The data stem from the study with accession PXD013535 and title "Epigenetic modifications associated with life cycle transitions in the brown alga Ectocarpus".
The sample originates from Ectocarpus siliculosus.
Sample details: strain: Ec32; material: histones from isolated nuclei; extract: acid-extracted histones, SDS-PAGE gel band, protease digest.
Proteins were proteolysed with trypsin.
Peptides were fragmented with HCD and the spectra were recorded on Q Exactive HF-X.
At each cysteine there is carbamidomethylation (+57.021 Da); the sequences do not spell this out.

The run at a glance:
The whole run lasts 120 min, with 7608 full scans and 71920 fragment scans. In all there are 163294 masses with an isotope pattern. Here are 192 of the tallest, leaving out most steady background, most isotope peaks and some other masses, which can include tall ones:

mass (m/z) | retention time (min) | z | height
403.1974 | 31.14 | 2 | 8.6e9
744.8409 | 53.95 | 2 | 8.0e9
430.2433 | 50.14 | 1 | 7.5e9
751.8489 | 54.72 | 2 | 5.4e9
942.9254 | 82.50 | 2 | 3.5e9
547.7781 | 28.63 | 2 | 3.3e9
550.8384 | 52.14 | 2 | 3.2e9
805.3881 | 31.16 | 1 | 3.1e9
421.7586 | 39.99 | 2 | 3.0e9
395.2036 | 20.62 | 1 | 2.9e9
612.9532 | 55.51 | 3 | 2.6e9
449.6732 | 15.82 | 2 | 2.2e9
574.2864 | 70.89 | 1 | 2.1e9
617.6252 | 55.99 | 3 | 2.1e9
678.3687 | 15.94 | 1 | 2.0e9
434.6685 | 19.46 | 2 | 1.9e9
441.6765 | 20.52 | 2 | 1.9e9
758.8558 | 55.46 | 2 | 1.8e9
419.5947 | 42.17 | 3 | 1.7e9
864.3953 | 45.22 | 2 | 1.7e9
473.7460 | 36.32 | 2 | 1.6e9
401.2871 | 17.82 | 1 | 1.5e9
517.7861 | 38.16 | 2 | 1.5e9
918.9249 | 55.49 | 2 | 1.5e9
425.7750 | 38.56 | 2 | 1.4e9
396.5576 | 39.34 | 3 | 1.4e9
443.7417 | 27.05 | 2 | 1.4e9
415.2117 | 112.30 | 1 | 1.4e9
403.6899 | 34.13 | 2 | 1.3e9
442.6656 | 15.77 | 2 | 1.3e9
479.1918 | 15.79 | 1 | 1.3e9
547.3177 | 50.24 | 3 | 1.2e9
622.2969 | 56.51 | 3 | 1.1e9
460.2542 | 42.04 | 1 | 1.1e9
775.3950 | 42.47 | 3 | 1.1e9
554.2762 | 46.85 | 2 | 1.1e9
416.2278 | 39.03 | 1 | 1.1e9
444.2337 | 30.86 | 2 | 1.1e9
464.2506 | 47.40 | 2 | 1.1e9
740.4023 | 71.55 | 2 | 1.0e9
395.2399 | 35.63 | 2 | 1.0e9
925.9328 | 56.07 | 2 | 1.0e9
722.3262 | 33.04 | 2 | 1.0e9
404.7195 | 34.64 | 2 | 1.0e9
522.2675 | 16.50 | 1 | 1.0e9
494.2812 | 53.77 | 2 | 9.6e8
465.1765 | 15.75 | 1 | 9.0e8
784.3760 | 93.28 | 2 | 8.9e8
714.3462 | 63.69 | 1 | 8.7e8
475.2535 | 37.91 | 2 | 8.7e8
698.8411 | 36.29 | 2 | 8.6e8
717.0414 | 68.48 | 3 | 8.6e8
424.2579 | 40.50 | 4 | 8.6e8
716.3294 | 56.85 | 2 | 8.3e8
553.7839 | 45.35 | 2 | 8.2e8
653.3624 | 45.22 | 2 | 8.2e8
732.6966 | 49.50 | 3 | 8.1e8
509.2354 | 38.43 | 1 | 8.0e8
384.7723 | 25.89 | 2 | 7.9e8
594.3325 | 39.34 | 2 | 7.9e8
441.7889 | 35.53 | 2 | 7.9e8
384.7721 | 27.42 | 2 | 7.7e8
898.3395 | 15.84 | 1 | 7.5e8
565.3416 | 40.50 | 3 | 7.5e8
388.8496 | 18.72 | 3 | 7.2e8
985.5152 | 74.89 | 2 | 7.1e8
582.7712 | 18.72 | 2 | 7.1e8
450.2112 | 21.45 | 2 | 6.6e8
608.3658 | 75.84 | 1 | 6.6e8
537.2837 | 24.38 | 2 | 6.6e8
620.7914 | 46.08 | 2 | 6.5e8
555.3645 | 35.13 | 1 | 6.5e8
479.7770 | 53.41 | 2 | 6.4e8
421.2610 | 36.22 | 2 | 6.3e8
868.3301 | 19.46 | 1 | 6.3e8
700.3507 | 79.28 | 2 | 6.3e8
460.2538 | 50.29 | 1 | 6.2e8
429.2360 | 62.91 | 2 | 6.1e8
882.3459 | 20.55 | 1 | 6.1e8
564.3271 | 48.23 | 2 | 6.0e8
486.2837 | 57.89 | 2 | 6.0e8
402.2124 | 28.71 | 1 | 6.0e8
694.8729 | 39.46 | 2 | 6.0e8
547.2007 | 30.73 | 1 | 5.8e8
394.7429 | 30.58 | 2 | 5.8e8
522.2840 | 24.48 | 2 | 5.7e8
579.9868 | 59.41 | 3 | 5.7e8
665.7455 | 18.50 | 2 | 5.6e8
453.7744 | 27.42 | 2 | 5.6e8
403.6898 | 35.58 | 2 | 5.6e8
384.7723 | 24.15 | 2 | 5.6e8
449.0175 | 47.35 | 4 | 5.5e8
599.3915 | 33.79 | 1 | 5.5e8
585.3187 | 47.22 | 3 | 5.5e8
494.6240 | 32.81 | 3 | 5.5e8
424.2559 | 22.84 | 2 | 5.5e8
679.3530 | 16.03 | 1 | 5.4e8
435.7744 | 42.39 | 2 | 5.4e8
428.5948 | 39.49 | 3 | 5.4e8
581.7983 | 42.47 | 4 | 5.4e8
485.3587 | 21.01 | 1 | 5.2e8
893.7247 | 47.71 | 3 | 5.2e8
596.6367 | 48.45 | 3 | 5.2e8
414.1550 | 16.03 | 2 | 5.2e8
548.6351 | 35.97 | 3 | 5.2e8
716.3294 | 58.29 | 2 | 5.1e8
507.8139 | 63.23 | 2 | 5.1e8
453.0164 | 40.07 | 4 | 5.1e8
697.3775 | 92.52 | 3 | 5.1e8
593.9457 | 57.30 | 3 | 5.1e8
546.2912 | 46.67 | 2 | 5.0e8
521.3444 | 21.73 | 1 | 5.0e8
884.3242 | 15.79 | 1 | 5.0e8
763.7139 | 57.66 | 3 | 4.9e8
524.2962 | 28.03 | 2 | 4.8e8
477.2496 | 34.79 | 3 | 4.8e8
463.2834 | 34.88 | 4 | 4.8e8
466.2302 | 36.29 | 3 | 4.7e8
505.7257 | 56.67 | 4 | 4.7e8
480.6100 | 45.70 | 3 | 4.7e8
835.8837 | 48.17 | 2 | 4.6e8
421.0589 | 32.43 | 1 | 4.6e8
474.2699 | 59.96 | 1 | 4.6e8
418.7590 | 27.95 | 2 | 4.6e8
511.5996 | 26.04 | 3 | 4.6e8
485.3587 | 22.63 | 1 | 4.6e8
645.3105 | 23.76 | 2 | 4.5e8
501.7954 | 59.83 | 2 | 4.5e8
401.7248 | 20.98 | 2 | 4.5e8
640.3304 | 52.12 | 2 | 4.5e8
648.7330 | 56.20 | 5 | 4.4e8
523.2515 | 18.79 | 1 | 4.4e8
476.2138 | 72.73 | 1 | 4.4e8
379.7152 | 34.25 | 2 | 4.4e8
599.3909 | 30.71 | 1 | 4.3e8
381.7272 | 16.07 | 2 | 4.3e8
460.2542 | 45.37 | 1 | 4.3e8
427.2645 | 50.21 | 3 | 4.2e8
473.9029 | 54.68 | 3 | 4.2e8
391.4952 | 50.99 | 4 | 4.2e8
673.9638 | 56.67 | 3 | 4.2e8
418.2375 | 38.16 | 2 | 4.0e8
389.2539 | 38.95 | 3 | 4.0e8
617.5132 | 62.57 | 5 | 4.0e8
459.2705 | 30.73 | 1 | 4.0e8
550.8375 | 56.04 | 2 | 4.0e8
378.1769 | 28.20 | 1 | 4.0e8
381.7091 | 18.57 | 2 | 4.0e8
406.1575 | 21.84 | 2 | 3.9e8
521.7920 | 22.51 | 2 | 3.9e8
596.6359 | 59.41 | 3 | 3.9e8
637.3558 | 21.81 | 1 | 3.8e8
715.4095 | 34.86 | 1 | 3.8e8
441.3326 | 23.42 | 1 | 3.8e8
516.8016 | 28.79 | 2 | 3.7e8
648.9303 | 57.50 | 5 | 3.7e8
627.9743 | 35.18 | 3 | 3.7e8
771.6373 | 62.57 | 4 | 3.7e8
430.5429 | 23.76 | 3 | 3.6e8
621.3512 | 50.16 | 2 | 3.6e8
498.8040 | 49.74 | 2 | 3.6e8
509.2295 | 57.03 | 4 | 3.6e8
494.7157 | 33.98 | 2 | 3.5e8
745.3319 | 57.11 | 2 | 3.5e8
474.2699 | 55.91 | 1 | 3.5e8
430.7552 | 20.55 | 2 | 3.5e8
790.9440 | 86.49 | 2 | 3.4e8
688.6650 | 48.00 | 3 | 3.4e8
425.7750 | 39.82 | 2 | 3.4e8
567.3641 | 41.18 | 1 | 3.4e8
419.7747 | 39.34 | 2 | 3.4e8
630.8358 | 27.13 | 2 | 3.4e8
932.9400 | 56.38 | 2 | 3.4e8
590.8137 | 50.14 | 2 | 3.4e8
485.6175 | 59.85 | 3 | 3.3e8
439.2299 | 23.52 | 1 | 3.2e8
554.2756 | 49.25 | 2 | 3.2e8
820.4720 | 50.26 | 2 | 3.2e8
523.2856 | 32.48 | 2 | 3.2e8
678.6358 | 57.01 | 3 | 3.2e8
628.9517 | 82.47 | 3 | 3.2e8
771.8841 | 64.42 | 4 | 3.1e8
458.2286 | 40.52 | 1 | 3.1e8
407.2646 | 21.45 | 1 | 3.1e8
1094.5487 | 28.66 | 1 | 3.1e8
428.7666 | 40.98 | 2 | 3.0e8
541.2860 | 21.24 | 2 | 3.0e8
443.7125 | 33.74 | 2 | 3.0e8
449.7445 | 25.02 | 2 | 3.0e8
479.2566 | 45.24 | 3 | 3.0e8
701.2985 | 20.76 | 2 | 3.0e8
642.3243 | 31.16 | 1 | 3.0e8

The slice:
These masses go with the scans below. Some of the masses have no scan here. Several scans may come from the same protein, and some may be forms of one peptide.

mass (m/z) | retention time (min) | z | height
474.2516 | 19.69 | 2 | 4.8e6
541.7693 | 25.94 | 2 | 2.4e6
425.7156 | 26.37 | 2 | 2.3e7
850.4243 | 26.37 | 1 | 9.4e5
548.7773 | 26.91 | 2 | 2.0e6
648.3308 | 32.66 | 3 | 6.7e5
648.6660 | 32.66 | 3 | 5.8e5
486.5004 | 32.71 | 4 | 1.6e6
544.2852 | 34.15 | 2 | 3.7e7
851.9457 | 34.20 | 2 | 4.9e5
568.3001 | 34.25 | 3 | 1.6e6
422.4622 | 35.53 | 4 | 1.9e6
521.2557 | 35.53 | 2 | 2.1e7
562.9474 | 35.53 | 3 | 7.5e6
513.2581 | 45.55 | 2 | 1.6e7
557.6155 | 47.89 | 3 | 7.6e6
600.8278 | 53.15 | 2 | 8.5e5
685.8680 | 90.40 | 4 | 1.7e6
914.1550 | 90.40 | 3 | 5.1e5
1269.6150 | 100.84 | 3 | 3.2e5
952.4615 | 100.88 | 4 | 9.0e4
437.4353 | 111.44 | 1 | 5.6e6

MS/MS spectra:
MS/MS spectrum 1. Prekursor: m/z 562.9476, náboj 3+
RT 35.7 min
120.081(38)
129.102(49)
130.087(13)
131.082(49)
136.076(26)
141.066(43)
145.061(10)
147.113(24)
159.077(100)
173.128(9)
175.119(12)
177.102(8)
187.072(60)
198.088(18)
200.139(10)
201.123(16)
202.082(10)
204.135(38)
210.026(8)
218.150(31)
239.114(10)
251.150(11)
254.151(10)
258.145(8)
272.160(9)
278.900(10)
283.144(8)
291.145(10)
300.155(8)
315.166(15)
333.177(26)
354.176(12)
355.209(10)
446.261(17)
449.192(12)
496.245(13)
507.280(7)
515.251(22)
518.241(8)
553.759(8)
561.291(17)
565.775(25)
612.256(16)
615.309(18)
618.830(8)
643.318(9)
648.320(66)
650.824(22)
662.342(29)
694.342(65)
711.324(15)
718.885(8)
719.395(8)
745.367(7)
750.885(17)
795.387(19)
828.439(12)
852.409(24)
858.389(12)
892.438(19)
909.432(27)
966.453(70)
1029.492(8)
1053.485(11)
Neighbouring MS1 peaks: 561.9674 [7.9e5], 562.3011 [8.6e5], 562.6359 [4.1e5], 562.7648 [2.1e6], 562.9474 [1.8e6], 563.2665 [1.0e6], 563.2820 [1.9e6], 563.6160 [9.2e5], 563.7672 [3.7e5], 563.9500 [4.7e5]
Best candidate: GEISAVTHFM(+15.99)TAAHAK [0.99]
Source protein: Mannitol 1-phosphate dehydrogenase (MPDH1, D7FMJ8)
Fragment annotation: 147.113 -> y1 | 218.150 -> y2 | 355.209 -> y3 | 745.367 -> y7 | 892.438 -> y8 | 1029.492 -> y9 | 515.251 -> y9²⁺ | 565.775 -> y10²⁺ | 615.309 -> y11²⁺ | 650.824 -> y12²⁺ | 694.342 -> y13²⁺ | 750.885 -> y14²⁺ | 187.072 -> b2 | 300.155 -> b3 | 129.102 -> y1-H2O | 130.087 -> y1-NH3 | 200.139 -> y2-H2O | 201.123 -> y2-NH3 | 828.439 -> y8-CH4SO | 618.830 -> y12-CH4SO²⁺ | 662.342 -> y13-CH4SO²⁺ | 718.885 -> y14-CH4SO²⁺ | 159.077 -> a2 | 272.160 -> a3 | 258.145 -> int(SAV) | 120.081 -> imm F
Apparently also in the isolation window: ASGGGFSDIEGK (2+), giving 204.135 -> y2 | 333.177 -> y3 | 446.261 -> y4 | 561.291 -> y5 | 648.320 -> y6 | 795.387 -> y7 | 852.409 -> y8 | 909.432 -> y9 | 966.453 -> y10 | 1053.485 -> y11

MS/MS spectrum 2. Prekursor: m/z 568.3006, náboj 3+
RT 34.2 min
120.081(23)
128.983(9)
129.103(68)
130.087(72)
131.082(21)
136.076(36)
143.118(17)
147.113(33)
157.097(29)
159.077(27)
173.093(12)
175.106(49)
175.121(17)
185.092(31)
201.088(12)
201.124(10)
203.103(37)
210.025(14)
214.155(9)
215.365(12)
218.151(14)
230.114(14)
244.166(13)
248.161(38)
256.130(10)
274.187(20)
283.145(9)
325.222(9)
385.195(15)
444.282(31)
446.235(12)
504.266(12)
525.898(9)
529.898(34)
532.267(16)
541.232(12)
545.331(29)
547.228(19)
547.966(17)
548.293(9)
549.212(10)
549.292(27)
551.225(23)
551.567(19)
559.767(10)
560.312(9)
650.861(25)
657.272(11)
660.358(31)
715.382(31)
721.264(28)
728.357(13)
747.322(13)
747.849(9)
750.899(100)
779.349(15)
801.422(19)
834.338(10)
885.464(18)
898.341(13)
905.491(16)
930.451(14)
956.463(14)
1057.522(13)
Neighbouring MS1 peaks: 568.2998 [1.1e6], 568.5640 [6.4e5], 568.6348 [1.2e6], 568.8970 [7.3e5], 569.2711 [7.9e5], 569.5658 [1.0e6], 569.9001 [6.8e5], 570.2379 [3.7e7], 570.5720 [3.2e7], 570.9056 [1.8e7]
Best candidate: TTAEAK(+14.02)AAGDIDTPVTK [0.99]
Source protein: Mannitol 1-phosphate dehydrogenase (MPDH1, D7FMJ8)
Fragment annotation: 147.113 -> y1 | 248.161 -> y2 | 444.282 -> y4 | 545.331 -> y5 | 660.358 -> y6 | 650.861 -> y13²⁺ | 715.382 -> y14²⁺ | 750.899 -> y15²⁺ | 801.422 -> y16²⁺ | 203.103 -> b2 | 930.451 -> b10 | 129.103 -> y1-H2O | 130.087 -> y1-NH3 | 185.092 -> b2-H2O | 256.130 -> b3-H2O | 175.106 -> a2 | 173.093 -> int(TA) | 201.088 -> int(AE) | 201.124 -> int(VT) | 214.155 -> int(AK(+14.02))

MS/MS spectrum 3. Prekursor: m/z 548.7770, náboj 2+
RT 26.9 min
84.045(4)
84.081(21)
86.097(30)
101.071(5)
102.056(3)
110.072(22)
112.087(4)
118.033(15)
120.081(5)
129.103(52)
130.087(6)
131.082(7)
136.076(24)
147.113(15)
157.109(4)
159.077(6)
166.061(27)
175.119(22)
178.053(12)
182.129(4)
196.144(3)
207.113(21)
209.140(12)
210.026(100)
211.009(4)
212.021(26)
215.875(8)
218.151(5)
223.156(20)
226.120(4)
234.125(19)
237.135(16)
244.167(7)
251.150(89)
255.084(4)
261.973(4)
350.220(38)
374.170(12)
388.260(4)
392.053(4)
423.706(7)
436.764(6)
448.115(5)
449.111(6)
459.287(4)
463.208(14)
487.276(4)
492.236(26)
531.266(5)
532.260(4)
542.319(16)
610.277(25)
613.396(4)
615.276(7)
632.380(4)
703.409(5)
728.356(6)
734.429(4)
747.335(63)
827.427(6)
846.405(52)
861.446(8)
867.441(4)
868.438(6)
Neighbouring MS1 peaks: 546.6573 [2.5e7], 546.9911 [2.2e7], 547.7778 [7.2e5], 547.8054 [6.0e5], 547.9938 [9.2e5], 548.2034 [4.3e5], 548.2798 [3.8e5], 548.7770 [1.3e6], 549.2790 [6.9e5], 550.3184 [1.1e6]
Best candidate: LHVHFGCGR(+14.02) [0.90]
Source protein: Mannitol 1-phosphate dehydrogenase (MPDH1, D7FMJ8)
Fragment annotation: 463.208 -> y4 | 610.277 -> y5 | 747.335 -> y6 | 374.170 -> y6²⁺ | 846.405 -> y7 | 423.706 -> y7²⁺ | 492.236 -> y8²⁺ | 251.150 -> b2 | 350.220 -> b3 | 487.276 -> b4 | 223.156 -> a2 | 209.140 -> int(HV-CO) | 237.135 -> int(HV) | 86.097 -> imm L/I | 110.072 -> imm H | 120.081 -> imm F

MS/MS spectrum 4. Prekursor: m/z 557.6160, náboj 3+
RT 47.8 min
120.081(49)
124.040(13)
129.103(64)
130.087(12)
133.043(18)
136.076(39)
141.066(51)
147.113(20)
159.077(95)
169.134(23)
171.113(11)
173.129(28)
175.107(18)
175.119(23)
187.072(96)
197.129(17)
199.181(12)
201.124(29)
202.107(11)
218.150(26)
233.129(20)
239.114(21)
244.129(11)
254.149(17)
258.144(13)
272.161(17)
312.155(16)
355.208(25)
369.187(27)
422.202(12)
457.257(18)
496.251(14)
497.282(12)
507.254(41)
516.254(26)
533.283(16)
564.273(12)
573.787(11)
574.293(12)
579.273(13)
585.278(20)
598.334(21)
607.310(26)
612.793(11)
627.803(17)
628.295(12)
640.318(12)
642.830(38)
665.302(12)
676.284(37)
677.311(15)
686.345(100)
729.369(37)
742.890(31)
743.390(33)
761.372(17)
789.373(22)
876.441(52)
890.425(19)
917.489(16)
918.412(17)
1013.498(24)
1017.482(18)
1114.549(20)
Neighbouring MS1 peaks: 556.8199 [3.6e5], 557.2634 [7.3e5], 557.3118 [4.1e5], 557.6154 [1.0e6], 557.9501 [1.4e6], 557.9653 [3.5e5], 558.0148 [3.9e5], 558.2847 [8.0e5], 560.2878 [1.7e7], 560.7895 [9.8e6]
Relative to scan 1, this peptide measures about 15.99 Da lighter. The peaks in common include scan 1's b2, y1, y2 and y3. Shifted by that mass, divided by the ion's charge: scan 1's y7 to 729.369, y8 to 876.441, y9 to 1013.498, y9²⁺ to 507.254, y11²⁺ to 607.310.
Best candidate: GEISAVTHFMTAAHAK [0.99]
Source protein: Mannitol 1-phosphate dehydrogenase (MPDH1, D7FMJ8)
Fragment annotation: 147.113 -> y1 | 218.150 -> y2 | 355.208 -> y3 | 497.282 -> y5 | 598.334 -> y6 | 729.369 -> y7 | 876.441 -> y8 | 1013.498 -> y9 | 507.254 -> y9²⁺ | 1114.549 -> y10 | 607.310 -> y11²⁺ | 642.830 -> y12²⁺ | 686.345 -> y13²⁺ | 742.890 -> y14²⁺ | 187.072 -> b2 | 129.103 -> y1-H2O | 130.087 -> y1-NH3 | 201.124 -> y2-NH3 | 159.077 -> a2 | 272.161 -> a3 | 171.113 -> int(AV) | 239.114 -> int(TH) | 244.129 -> int(TAA) | 258.144 -> int(SAV) | 120.081 -> imm F | 743.390 -> y14²⁺ M+1

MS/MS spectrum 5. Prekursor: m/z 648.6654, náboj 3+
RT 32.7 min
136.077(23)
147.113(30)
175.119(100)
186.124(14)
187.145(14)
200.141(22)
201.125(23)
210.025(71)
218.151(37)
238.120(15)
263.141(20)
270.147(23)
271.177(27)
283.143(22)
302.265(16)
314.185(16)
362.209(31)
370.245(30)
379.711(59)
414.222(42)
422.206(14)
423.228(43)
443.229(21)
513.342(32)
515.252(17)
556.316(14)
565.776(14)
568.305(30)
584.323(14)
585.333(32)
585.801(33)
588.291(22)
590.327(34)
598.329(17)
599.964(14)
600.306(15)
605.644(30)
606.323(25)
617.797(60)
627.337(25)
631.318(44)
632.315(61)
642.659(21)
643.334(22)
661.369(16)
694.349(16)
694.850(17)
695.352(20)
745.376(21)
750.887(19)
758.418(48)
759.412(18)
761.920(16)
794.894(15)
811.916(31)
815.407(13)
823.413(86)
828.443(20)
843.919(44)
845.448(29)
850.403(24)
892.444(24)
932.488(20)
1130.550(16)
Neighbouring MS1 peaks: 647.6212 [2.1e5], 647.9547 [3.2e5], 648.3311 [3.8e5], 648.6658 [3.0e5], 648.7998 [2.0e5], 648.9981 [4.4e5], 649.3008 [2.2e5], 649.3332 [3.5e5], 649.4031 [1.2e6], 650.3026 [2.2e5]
Best candidate: GAKGEISAVTHFM(+15.99)TAAHAK at M+1 [0.99]
Source protein: Mannitol 1-phosphate dehydrogenase (MPDH1, D7FMJ8)
Fragment annotation: 147.113 -> y1 | 218.151 -> y2 | 598.329 -> y6 | 745.376 -> y7 | 892.444 -> y8 | 515.252 -> y9²⁺ | 1130.550 -> y10 | 565.776 -> y10²⁺ | 694.349 -> y13²⁺ | 750.887 -> y14²⁺ | 815.407 -> y15²⁺ | 843.919 -> y16²⁺ | 605.644 -> y17³⁺ | 314.185 -> b4 | 443.229 -> b5 | 556.316 -> b6 | 643.334 -> b7 | 794.894 -> b16²⁺ | 200.141 -> y2-H2O | 201.125 -> y2-NH3 | 828.443 -> y8-CH4SO | 811.916 -> y16-CH4SO²⁺ | 270.147 -> b6-NH3²⁺ | 642.659 -> parent-NH3³⁺ | 694.850 -> y13²⁺ M+1 | 695.352 -> y13²⁺ M+2

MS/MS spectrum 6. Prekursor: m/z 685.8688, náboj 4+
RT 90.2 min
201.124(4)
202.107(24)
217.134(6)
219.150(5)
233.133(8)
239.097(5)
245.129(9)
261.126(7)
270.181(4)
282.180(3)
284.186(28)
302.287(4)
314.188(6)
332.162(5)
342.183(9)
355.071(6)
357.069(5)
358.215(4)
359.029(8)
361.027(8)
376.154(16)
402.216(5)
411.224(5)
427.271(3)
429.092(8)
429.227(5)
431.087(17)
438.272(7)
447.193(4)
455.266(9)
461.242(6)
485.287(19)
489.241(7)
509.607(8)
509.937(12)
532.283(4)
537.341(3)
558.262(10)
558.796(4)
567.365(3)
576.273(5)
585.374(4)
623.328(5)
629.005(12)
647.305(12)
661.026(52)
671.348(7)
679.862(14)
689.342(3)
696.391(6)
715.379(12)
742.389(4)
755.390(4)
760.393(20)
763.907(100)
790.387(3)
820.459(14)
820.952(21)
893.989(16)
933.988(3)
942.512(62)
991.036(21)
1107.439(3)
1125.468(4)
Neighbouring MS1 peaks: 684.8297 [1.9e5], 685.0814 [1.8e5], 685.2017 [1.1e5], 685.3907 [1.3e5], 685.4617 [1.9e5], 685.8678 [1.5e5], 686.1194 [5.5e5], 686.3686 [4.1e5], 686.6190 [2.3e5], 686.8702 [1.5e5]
Best candidate: M(+15.99)IDISLAPPFLPALEAEAITHYRR [0.99]
Source protein: Mannitol 1-phosphate dehydrogenase (MPDH1, D7FMJ8)
Fragment annotation: 558.796 -> y9²⁺ | 623.328 -> y10²⁺ | 679.862 -> y11²⁺ | 715.379 -> y12²⁺ | 763.907 -> y13²⁺ | 509.607 -> y13³⁺ | 820.459 -> y14²⁺ | 893.989 -> y15²⁺ | 942.512 -> y16²⁺ | 991.036 -> y17²⁺ | 661.026 -> y17³⁺ | 261.126 -> b2 | 376.154 -> b3 | 489.241 -> b4 | 576.273 -> b5 | 760.393 -> b7 | 755.390 -> y13-NH3²⁺ | 933.988 -> y16-NH3²⁺ | 558.262 -> b5-H2O | 671.348 -> b6-H2O | 696.391 -> b7-CH4SO | 742.389 -> b7-H2O | 233.133 -> a2 | 461.242 -> a4 | 201.124 -> int(IS) | 217.134 -> int(PF-CO) | 245.129 -> int(PF) | 282.180 -> int(LAP) | 342.183 -> int(PPF) | 358.215 -> int(PFL) | 411.224 -> int(PALE) | 455.266 -> int(PPFL) | 509.937 -> y13³⁺ M+1

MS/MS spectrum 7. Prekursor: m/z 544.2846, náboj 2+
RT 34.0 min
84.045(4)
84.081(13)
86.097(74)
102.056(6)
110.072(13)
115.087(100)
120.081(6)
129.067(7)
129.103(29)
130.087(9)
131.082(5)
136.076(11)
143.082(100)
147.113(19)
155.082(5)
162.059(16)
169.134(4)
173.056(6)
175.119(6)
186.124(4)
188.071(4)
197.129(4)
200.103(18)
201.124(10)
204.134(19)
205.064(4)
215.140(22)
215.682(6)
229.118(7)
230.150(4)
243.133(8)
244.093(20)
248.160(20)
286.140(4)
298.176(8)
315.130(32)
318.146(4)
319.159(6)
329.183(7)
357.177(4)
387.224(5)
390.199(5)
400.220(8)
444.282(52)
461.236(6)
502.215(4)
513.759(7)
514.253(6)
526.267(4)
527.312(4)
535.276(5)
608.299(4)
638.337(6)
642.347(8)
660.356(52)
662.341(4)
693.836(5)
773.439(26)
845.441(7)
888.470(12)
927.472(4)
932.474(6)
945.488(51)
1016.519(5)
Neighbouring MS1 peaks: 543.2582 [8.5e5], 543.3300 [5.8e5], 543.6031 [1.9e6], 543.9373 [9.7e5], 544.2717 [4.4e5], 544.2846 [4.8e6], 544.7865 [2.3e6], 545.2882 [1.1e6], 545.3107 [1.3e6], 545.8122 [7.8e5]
Compared with scan 2, this peptide measures about 615.33 Da lighter. Shared peaks include scan 2's y1, y2, y4 and y6. Moved by the same mass: that scan's b10 to 315.130 (b4 here).
Best candidate: AAGDIDTPVTK [0.99]
Source protein: Mannitol 1-phosphate dehydrogenase (MPDH1, D7FMJ8)
Fragment annotation: 147.113 -> y1 | 248.160 -> y2 | 444.282 -> y4 | 660.356 -> y6 | 773.439 -> y7 | 387.224 -> y7²⁺ | 888.470 -> y8 | 945.488 -> y9 | 1016.519 -> y10 | 143.082 -> b2 | 200.103 -> b3 | 315.130 -> b4 | 129.103 -> y1-H2O | 130.087 -> y1-NH3 | 230.150 -> y2-H2O | 642.347 -> y6-H2O | 927.472 -> y9-H2O | 115.087 -> a2 | 535.276 -> parent-H2O²⁺ | 129.067 -> int(AG) | 169.134 -> int(PV-CO) | 173.056 -> int(GD) | 197.129 -> int(PV) | 201.124 -> int(VT) | 229.118 -> int(DI) | 244.093 -> int(AGD) | 286.140 -> int(GDI) | 298.176 -> int(TPV) | 357.177 -> int(AGDI) | 84.081 -> imm K-NH3 | 86.097 -> imm L/I

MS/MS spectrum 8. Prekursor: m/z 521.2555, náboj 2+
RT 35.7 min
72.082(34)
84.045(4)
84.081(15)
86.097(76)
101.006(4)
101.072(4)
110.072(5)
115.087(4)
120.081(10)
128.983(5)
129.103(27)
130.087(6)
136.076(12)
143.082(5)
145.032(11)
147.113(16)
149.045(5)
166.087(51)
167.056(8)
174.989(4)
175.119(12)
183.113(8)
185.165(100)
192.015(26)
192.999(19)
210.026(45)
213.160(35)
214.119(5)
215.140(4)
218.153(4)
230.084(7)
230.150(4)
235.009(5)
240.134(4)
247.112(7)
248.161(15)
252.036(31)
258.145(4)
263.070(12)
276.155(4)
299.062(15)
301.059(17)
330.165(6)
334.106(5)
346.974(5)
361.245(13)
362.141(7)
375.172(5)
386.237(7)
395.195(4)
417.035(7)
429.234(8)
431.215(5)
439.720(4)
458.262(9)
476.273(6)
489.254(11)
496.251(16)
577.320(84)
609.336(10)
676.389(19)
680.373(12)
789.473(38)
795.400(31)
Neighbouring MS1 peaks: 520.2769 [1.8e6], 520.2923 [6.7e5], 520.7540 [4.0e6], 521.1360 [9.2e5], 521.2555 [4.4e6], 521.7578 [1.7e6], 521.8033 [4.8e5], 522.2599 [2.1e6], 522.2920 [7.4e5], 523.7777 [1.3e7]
Best candidate: VM(+15.99)DAITGYR [0.99]
Source protein: Mannitol 1-phosphate dehydrogenase (MPDH1, D7FMJ8)
Fragment annotation: 175.119 -> y1 | 496.251 -> y4 | 609.336 -> y5 | 680.373 -> y6 | 795.400 -> y7 | 247.112 -> b2 | 362.141 -> b3 | 183.113 -> b2-CH4SO | 489.254 -> parent-CH4SO²⁺ | 334.106 -> int(M(+15.99)DA) | 72.082 -> imm V | 86.097 -> imm L/I | 136.076 -> imm Y

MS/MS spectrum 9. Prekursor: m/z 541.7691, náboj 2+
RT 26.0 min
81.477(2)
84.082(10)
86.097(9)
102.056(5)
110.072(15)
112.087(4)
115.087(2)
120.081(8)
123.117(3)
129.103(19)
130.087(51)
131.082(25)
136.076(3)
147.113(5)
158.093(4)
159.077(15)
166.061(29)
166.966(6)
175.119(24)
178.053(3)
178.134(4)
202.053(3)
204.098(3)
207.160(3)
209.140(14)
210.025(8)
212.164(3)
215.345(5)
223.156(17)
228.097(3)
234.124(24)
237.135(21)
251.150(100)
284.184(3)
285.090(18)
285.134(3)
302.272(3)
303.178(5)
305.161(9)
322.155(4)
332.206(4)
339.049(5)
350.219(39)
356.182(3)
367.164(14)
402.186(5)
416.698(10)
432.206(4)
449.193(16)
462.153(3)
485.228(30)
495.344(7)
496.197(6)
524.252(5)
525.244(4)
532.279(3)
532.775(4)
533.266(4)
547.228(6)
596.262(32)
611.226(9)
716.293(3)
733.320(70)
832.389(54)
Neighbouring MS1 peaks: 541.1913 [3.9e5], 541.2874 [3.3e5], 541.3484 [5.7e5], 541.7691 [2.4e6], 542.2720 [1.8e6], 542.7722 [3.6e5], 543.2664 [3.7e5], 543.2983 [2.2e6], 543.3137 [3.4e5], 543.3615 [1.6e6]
Relative to scan 3, the neutral mass is about 14.02 Da lighter. Shared peaks include that scan's b2 and b3. Moved by the same mass, divided by the ion's charge: scan 3's y4 to 449.193, y5 to 596.262, y6 to 733.320, y6²⁺ to 367.164, y7 to 832.389.
Best candidate: LHVHFGCGR [0.99]
Source protein: Mannitol 1-phosphate dehydrogenase (MPDH1, D7FMJ8)
Fragment annotation: 175.119 -> y1 | 449.193 -> y4 | 596.262 -> y5 | 733.320 -> y6 | 367.164 -> y6²⁺ | 832.389 -> y7 | 416.698 -> y7²⁺ | 485.228 -> y8²⁺ | 251.150 -> b2 | 350.219 -> b3 | 158.093 -> y1-NH3 | 716.293 -> y6-NH3 | 332.206 -> b3-H2O | 223.156 -> a2 | 209.140 -> int(HV-CO) | 237.135 -> int(HV) | 285.134 -> int(HF) | 86.097 -> imm L/I | 110.072 -> imm H | 112.087 -> imm R-NH3 | 120.081 -> imm F

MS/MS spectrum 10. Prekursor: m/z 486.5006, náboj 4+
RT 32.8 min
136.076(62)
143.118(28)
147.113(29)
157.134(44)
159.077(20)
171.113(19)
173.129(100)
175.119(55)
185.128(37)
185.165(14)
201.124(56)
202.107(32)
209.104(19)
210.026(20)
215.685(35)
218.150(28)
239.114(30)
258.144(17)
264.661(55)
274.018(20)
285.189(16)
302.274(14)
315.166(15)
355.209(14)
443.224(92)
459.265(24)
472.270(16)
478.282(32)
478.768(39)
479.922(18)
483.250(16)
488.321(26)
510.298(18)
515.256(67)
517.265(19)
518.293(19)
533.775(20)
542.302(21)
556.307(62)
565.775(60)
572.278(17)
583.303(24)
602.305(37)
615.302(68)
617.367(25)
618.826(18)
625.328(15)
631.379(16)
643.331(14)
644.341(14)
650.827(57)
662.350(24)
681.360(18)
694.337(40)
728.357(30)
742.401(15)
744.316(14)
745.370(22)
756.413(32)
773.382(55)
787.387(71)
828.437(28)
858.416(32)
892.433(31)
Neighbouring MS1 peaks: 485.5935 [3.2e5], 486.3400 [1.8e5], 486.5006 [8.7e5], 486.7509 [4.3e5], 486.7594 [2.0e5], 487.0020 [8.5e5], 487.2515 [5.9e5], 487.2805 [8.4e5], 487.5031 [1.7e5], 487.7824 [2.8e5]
Relative to scan 1, this peptide measures about 256.15 Da heavier. Recurring here: that scan's y3, y7, y8, y9²⁺, y10²⁺, y11²⁺, y12²⁺ and y13²⁺. Moved by the same mass: that scan's b2 to 443.224 (b5 here), b3 to 556.307 (b6 here).
Best candidate: GAKGEISAVTHFM(+15.99)TAAHAK [0.99]
Source protein: Mannitol 1-phosphate dehydrogenase (MPDH1, D7FMJ8)
Fragment annotation: 147.113 -> y1 | 218.150 -> y2 | 355.209 -> y3 | 745.370 -> y7 | 892.433 -> y8 | 515.256 -> y9²⁺ | 565.775 -> y10²⁺ | 615.302 -> y11²⁺ | 650.827 -> y12²⁺ | 694.337 -> y13²⁺ | 443.224 -> b5 | 556.307 -> b6 | 643.331 -> b7 | 201.124 -> y2-NH3 | 828.437 -> y8-CH4SO | 483.250 -> y9-CH4SO²⁺ | 533.775 -> y10-CH4SO²⁺ | 618.826 -> y12-CH4SO²⁺ | 625.328 -> b7-H2O | 258.144 -> int(SAV) | 315.166 -> int(KGE)

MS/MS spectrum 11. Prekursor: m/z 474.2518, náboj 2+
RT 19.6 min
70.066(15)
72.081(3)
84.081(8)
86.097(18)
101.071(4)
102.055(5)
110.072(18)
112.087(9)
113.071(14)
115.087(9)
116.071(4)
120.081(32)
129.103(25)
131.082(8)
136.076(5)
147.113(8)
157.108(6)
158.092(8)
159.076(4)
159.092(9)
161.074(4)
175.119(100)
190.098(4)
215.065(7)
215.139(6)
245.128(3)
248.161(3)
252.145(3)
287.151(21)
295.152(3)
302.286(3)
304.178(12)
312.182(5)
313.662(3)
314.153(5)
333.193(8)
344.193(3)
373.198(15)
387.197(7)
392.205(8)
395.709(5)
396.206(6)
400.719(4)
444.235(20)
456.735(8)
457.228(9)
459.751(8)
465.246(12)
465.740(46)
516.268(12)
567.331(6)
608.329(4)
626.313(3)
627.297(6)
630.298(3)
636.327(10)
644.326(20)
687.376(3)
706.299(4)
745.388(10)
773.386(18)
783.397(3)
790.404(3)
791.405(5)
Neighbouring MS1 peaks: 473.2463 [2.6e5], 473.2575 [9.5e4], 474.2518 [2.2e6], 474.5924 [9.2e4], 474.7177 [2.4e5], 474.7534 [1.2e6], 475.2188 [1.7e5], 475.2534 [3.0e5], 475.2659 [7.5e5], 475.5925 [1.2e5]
Best candidate: FRQGFHR [0.99]
Source protein: Mannitol 1-phosphate dehydrogenase (MPDH1, D7FMJ8)
Fragment annotation: 175.119 -> y1 | 312.182 -> y2 | 516.268 -> y4 | 644.326 -> y5 | 400.719 -> y6²⁺ | 304.178 -> b2 | 636.327 -> b5 | 773.386 -> b6 | 387.197 -> b6²⁺ | 157.108 -> y1-H2O | 158.092 -> y1-NH3 | 295.152 -> y2-NH3 | 627.297 -> y5-NH3 | 314.153 -> y5-NH3²⁺ | 783.397 -> y6-NH3 | 392.205 -> y6-NH3²⁺ | 287.151 -> b2-NH3 | 608.329 -> a5 | 745.388 -> a6 | 465.246 -> parent-H2O²⁺ | 465.740 -> parent-NH3²⁺ | 101.071 -> imm Q | 110.072 -> imm H | 112.087 -> imm R-NH3 | 120.081 -> imm F

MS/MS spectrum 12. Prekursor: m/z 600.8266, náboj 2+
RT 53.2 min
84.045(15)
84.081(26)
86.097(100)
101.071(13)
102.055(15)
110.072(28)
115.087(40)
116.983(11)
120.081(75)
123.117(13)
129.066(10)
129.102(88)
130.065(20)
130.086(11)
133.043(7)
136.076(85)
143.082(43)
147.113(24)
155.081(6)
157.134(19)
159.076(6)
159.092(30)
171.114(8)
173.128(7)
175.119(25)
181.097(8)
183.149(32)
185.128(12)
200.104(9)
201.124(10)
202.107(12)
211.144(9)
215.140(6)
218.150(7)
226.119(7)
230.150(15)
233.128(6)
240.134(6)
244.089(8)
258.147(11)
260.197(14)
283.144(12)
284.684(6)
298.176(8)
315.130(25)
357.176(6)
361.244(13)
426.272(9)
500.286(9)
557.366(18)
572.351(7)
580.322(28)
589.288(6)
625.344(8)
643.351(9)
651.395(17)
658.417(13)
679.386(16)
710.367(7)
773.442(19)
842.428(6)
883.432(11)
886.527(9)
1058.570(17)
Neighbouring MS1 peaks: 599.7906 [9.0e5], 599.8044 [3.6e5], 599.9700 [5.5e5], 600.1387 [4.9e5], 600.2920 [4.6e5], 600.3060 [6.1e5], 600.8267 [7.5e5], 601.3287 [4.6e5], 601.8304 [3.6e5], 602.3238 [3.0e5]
Against scan 7, the neutral mass is about 113.08 Da heavier. The peaks in common include scan 7's b2, b3 and b4. Shifted by that mass: that scan's y1 to 260.197 (y2 here), y2 to 361.244 (y3 here), y4 to 557.366 (y5 here), y6 to 773.442 (y7 here), y7 to 886.527 (y8 here).
Best candidate: AAGDIDTPVTKL [0.99]
Source protein: Mannitol 1-phosphate dehydrogenase (MPDH1, D7FMJ8)
Fragment annotation: 260.197 -> y2 | 361.244 -> y3 | 557.366 -> y5 | 658.417 -> y6 | 773.442 -> y7 | 886.527 -> y8 | 1058.570 -> y10 | 143.082 -> b2 | 200.104 -> b3 | 315.130 -> b4 | 115.087 -> a2 | 298.176 -> int(TPV) | 357.176 -> int(AGDI) | 426.272 -> int(PVTK) | 84.081 -> imm K-NH3 | 86.097 -> imm L/I

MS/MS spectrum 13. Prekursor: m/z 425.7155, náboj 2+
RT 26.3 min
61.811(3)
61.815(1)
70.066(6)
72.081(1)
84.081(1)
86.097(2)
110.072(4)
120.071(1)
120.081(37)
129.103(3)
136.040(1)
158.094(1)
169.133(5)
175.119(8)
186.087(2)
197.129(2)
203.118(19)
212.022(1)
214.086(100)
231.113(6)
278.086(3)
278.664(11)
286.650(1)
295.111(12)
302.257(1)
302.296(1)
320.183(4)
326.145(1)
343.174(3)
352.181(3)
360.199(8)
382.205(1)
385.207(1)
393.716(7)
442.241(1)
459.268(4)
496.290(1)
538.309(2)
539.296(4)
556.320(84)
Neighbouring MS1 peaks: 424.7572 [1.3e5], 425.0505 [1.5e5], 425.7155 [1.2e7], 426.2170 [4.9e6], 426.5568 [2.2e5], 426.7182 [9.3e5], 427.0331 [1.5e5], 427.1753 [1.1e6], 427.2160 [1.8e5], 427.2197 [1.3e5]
Best candidate: FM(+15.99)PVGQR [0.90]
Source protein: Mannitol 1-phosphate dehydrogenase (MPDH1, D7FMJ8)
Fragment annotation: 175.119 -> y1 | 360.199 -> y3 | 459.268 -> y4 | 556.320 -> y5 | 278.664 -> y5²⁺ | 352.181 -> y6²⁺ | 295.111 -> b2 | 158.094 -> y1-NH3 | 343.174 -> y3-NH3 | 442.241 -> y4-NH3 | 539.296 -> y5-NH3 | 320.183 -> y6-CH4SO²⁺ | 231.113 -> b2-CH4SO | 393.716 -> parent-CH4SO²⁺ | 169.133 -> int(PV-CO) | 186.087 -> int(GQ) | 197.129 -> int(PV) | 70.066 -> imm P | 72.081 -> imm V | 120.081 -> imm F

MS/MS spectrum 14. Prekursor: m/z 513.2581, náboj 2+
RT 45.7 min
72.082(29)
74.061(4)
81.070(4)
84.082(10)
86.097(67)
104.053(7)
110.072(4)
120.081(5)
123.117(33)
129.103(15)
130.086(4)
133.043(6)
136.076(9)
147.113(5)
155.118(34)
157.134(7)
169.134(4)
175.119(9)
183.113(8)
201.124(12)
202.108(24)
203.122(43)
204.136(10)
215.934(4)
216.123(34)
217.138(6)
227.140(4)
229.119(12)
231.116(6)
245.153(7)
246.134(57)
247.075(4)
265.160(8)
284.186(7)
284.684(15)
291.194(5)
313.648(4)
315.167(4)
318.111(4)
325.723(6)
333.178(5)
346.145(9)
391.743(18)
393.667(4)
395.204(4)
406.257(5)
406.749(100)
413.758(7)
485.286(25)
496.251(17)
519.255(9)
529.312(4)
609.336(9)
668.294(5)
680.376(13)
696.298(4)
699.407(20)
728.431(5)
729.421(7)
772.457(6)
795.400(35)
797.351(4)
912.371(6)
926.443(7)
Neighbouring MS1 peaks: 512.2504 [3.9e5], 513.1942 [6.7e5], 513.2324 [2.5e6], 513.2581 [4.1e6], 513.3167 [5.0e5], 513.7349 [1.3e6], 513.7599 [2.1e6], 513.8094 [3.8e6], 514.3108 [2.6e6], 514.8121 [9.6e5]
Relative to scan 8, the neutral mass is about 15.99 Da lighter. The peaks in common include that scan's y1, y4, y5, y6 and y7. Shifted by that mass: scan 8's b2 to 231.116, b3 to 346.145.
Best candidate: VMDAITGYR [0.99]
Source protein: Mannitol 1-phosphate dehydrogenase (MPDH1, D7FMJ8)
Fragment annotation: 175.119 -> y1 | 395.204 -> y3 | 496.251 -> y4 | 609.336 -> y5 | 680.376 -> y6 | 795.400 -> y7 | 926.443 -> y8 | 231.116 -> b2 | 346.145 -> b3 | 203.122 -> a2 | 318.111 -> int(MDA) | 72.082 -> imm V | 74.061 -> imm T | 86.097 -> imm L/I | 104.053 -> imm M | 136.076 -> imm Y

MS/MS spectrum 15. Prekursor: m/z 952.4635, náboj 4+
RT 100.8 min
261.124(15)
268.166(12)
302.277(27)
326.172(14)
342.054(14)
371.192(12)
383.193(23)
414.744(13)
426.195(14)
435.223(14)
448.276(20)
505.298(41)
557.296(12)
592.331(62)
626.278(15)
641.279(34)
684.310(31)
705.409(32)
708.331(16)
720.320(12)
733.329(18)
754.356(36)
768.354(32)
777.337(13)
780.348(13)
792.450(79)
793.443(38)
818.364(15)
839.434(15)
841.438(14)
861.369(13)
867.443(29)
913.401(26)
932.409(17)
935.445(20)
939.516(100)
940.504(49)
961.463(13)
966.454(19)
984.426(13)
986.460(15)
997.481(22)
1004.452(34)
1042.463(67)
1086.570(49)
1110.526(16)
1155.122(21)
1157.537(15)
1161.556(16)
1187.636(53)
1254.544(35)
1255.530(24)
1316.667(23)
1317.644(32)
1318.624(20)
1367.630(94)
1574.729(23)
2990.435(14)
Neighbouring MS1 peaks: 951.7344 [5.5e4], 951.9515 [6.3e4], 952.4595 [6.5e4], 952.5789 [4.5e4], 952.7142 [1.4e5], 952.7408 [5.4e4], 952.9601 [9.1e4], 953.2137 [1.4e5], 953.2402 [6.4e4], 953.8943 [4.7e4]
Best candidate: GETNQFHVEPDLPAVDEELLEQETFFSLSGSITK [0.90]
Source protein: Mannitol 1-phosphate dehydrogenase (MPDH1, D7FMJ8)
Fragment annotation: 448.276 -> y4 | 505.298 -> y5 | 592.331 -> y6 | 705.409 -> y7 | 792.450 -> y8 | 939.516 -> y9 | 1086.570 -> y10 | 1187.636 -> y11 | 1316.667 -> y12 | 913.401 -> b8 | 1042.463 -> b9 | 1254.544 -> b11 | 1367.630 -> b12 | 684.310 -> b12²⁺ | 768.354 -> b14²⁺ | 1004.452 -> b18²⁺ | 268.166 -> int(PAV) | 326.172 -> int(VEP) | 371.192 -> int(LEQ) | 383.193 -> int(PAVD) | 435.223 -> int(FSLS) | 641.279 -> int(PAVDEE)

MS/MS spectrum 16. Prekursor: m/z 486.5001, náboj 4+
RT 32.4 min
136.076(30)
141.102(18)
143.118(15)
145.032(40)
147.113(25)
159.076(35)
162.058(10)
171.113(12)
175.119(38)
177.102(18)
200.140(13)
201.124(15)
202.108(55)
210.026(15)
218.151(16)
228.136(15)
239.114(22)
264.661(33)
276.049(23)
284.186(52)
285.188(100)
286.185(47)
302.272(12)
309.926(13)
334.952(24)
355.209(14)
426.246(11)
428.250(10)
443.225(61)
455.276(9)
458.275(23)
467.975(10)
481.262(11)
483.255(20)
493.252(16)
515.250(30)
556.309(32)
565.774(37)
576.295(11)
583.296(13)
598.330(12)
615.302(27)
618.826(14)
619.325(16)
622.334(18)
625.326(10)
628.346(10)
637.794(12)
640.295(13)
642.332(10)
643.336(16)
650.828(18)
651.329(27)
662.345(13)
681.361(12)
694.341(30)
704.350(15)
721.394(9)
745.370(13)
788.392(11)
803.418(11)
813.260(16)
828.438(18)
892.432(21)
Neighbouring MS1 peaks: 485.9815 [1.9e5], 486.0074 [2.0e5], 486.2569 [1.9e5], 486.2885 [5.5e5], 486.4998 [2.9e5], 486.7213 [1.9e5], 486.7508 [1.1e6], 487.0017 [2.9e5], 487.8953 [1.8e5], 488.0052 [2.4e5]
Same precursor as scan 10 and at about the same time. Shared peaks include scan 10's y3, y7, y8, y9²⁺, y10²⁺, y11²⁺, y12²⁺ and y13²⁺.
Best candidate: GAKGEISAVTHFM(+15.99)TAAHAK [0.99]
Source protein: Mannitol 1-phosphate dehydrogenase (MPDH1, D7FMJ8)
Fragment annotation: 147.113 -> y1 | 218.151 -> y2 | 355.209 -> y3 | 426.246 -> y4 | 598.330 -> y6 | 745.370 -> y7 | 892.432 -> y8 | 515.250 -> y9²⁺ | 565.774 -> y10²⁺ | 615.302 -> y11²⁺ | 650.828 -> y12²⁺ | 694.341 -> y13²⁺ | 443.225 -> b5 | 556.309 -> b6 | 643.336 -> b7 | 200.140 -> y2-H2O | 201.124 -> y2-NH3 | 828.438 -> y8-CH4SO | 483.255 -> y9-CH4SO²⁺ | 618.826 -> y12-CH4SO²⁺ | 662.345 -> y13-CH4SO²⁺ | 625.326 -> b7-H2O | 428.250 -> int(KGEI) | 619.325 -> y12-CH4SO²⁺ M+1 | 651.329 -> y12²⁺ M+1

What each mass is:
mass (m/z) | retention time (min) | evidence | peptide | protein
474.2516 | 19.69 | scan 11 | FRQGFHR | MPDH1
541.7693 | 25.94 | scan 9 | LHVHFGCGR | MPDH1
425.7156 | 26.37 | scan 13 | FM(+15.99)PVGQR | MPDH1
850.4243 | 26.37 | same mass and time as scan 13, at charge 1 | FM(+15.99)PVGQR | MPDH1
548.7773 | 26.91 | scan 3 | LHVHFGCGR(+14.02) | MPDH1
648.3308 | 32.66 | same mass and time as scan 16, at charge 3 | GAKGEISAVTHFM(+15.99)TAAHAK | MPDH1
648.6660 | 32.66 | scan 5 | GAKGEISAVTHFM(+15.99)TAAHAK at M+1 | MPDH1
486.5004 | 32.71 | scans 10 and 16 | GAKGEISAVTHFM(+15.99)TAAHAK | MPDH1
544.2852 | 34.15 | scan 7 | AAGDIDTPVTK | MPDH1
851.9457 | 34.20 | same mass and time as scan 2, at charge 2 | TTAEAK(+14.02)AAGDIDTPVTK | MPDH1
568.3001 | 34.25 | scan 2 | TTAEAK(+14.02)AAGDIDTPVTK | MPDH1
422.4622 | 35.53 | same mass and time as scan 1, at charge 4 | GEISAVTHFM(+15.99)TAAHAK | MPDH1
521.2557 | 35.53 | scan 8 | VM(+15.99)DAITGYR | MPDH1
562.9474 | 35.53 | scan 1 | GEISAVTHFM(+15.99)TAAHAK | MPDH1
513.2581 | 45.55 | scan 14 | VMDAITGYR | MPDH1
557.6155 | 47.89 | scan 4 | GEISAVTHFMTAAHAK | MPDH1
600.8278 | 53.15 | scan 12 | AAGDIDTPVTKL | MPDH1
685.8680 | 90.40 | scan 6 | M(+15.99)IDISLAPPFLPALEAEAITHYRR | MPDH1
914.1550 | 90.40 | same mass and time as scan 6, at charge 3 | M(+15.99)IDISLAPPFLPALEAEAITHYRR | MPDH1
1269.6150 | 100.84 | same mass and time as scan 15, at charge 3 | GETNQFHVEPDLPAVDEELLEQETFFSLSGSITK | MPDH1
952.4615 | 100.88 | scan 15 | GETNQFHVEPDLPAVDEELLEQETFFSLSGSITK | MPDH1
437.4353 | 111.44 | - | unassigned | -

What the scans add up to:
- Scans 1, 2, 3, 4, 5, 6, 7, 8, 9, 10, 11, 12, 13, 14, 15 and 16: 11 peptides of Mannitol 1-phosphate dehydrogenase (MPDH1, D7FMJ8). These scans cover residues 1-24, 39-81, 87-119 and 125-150 of its 525 residues.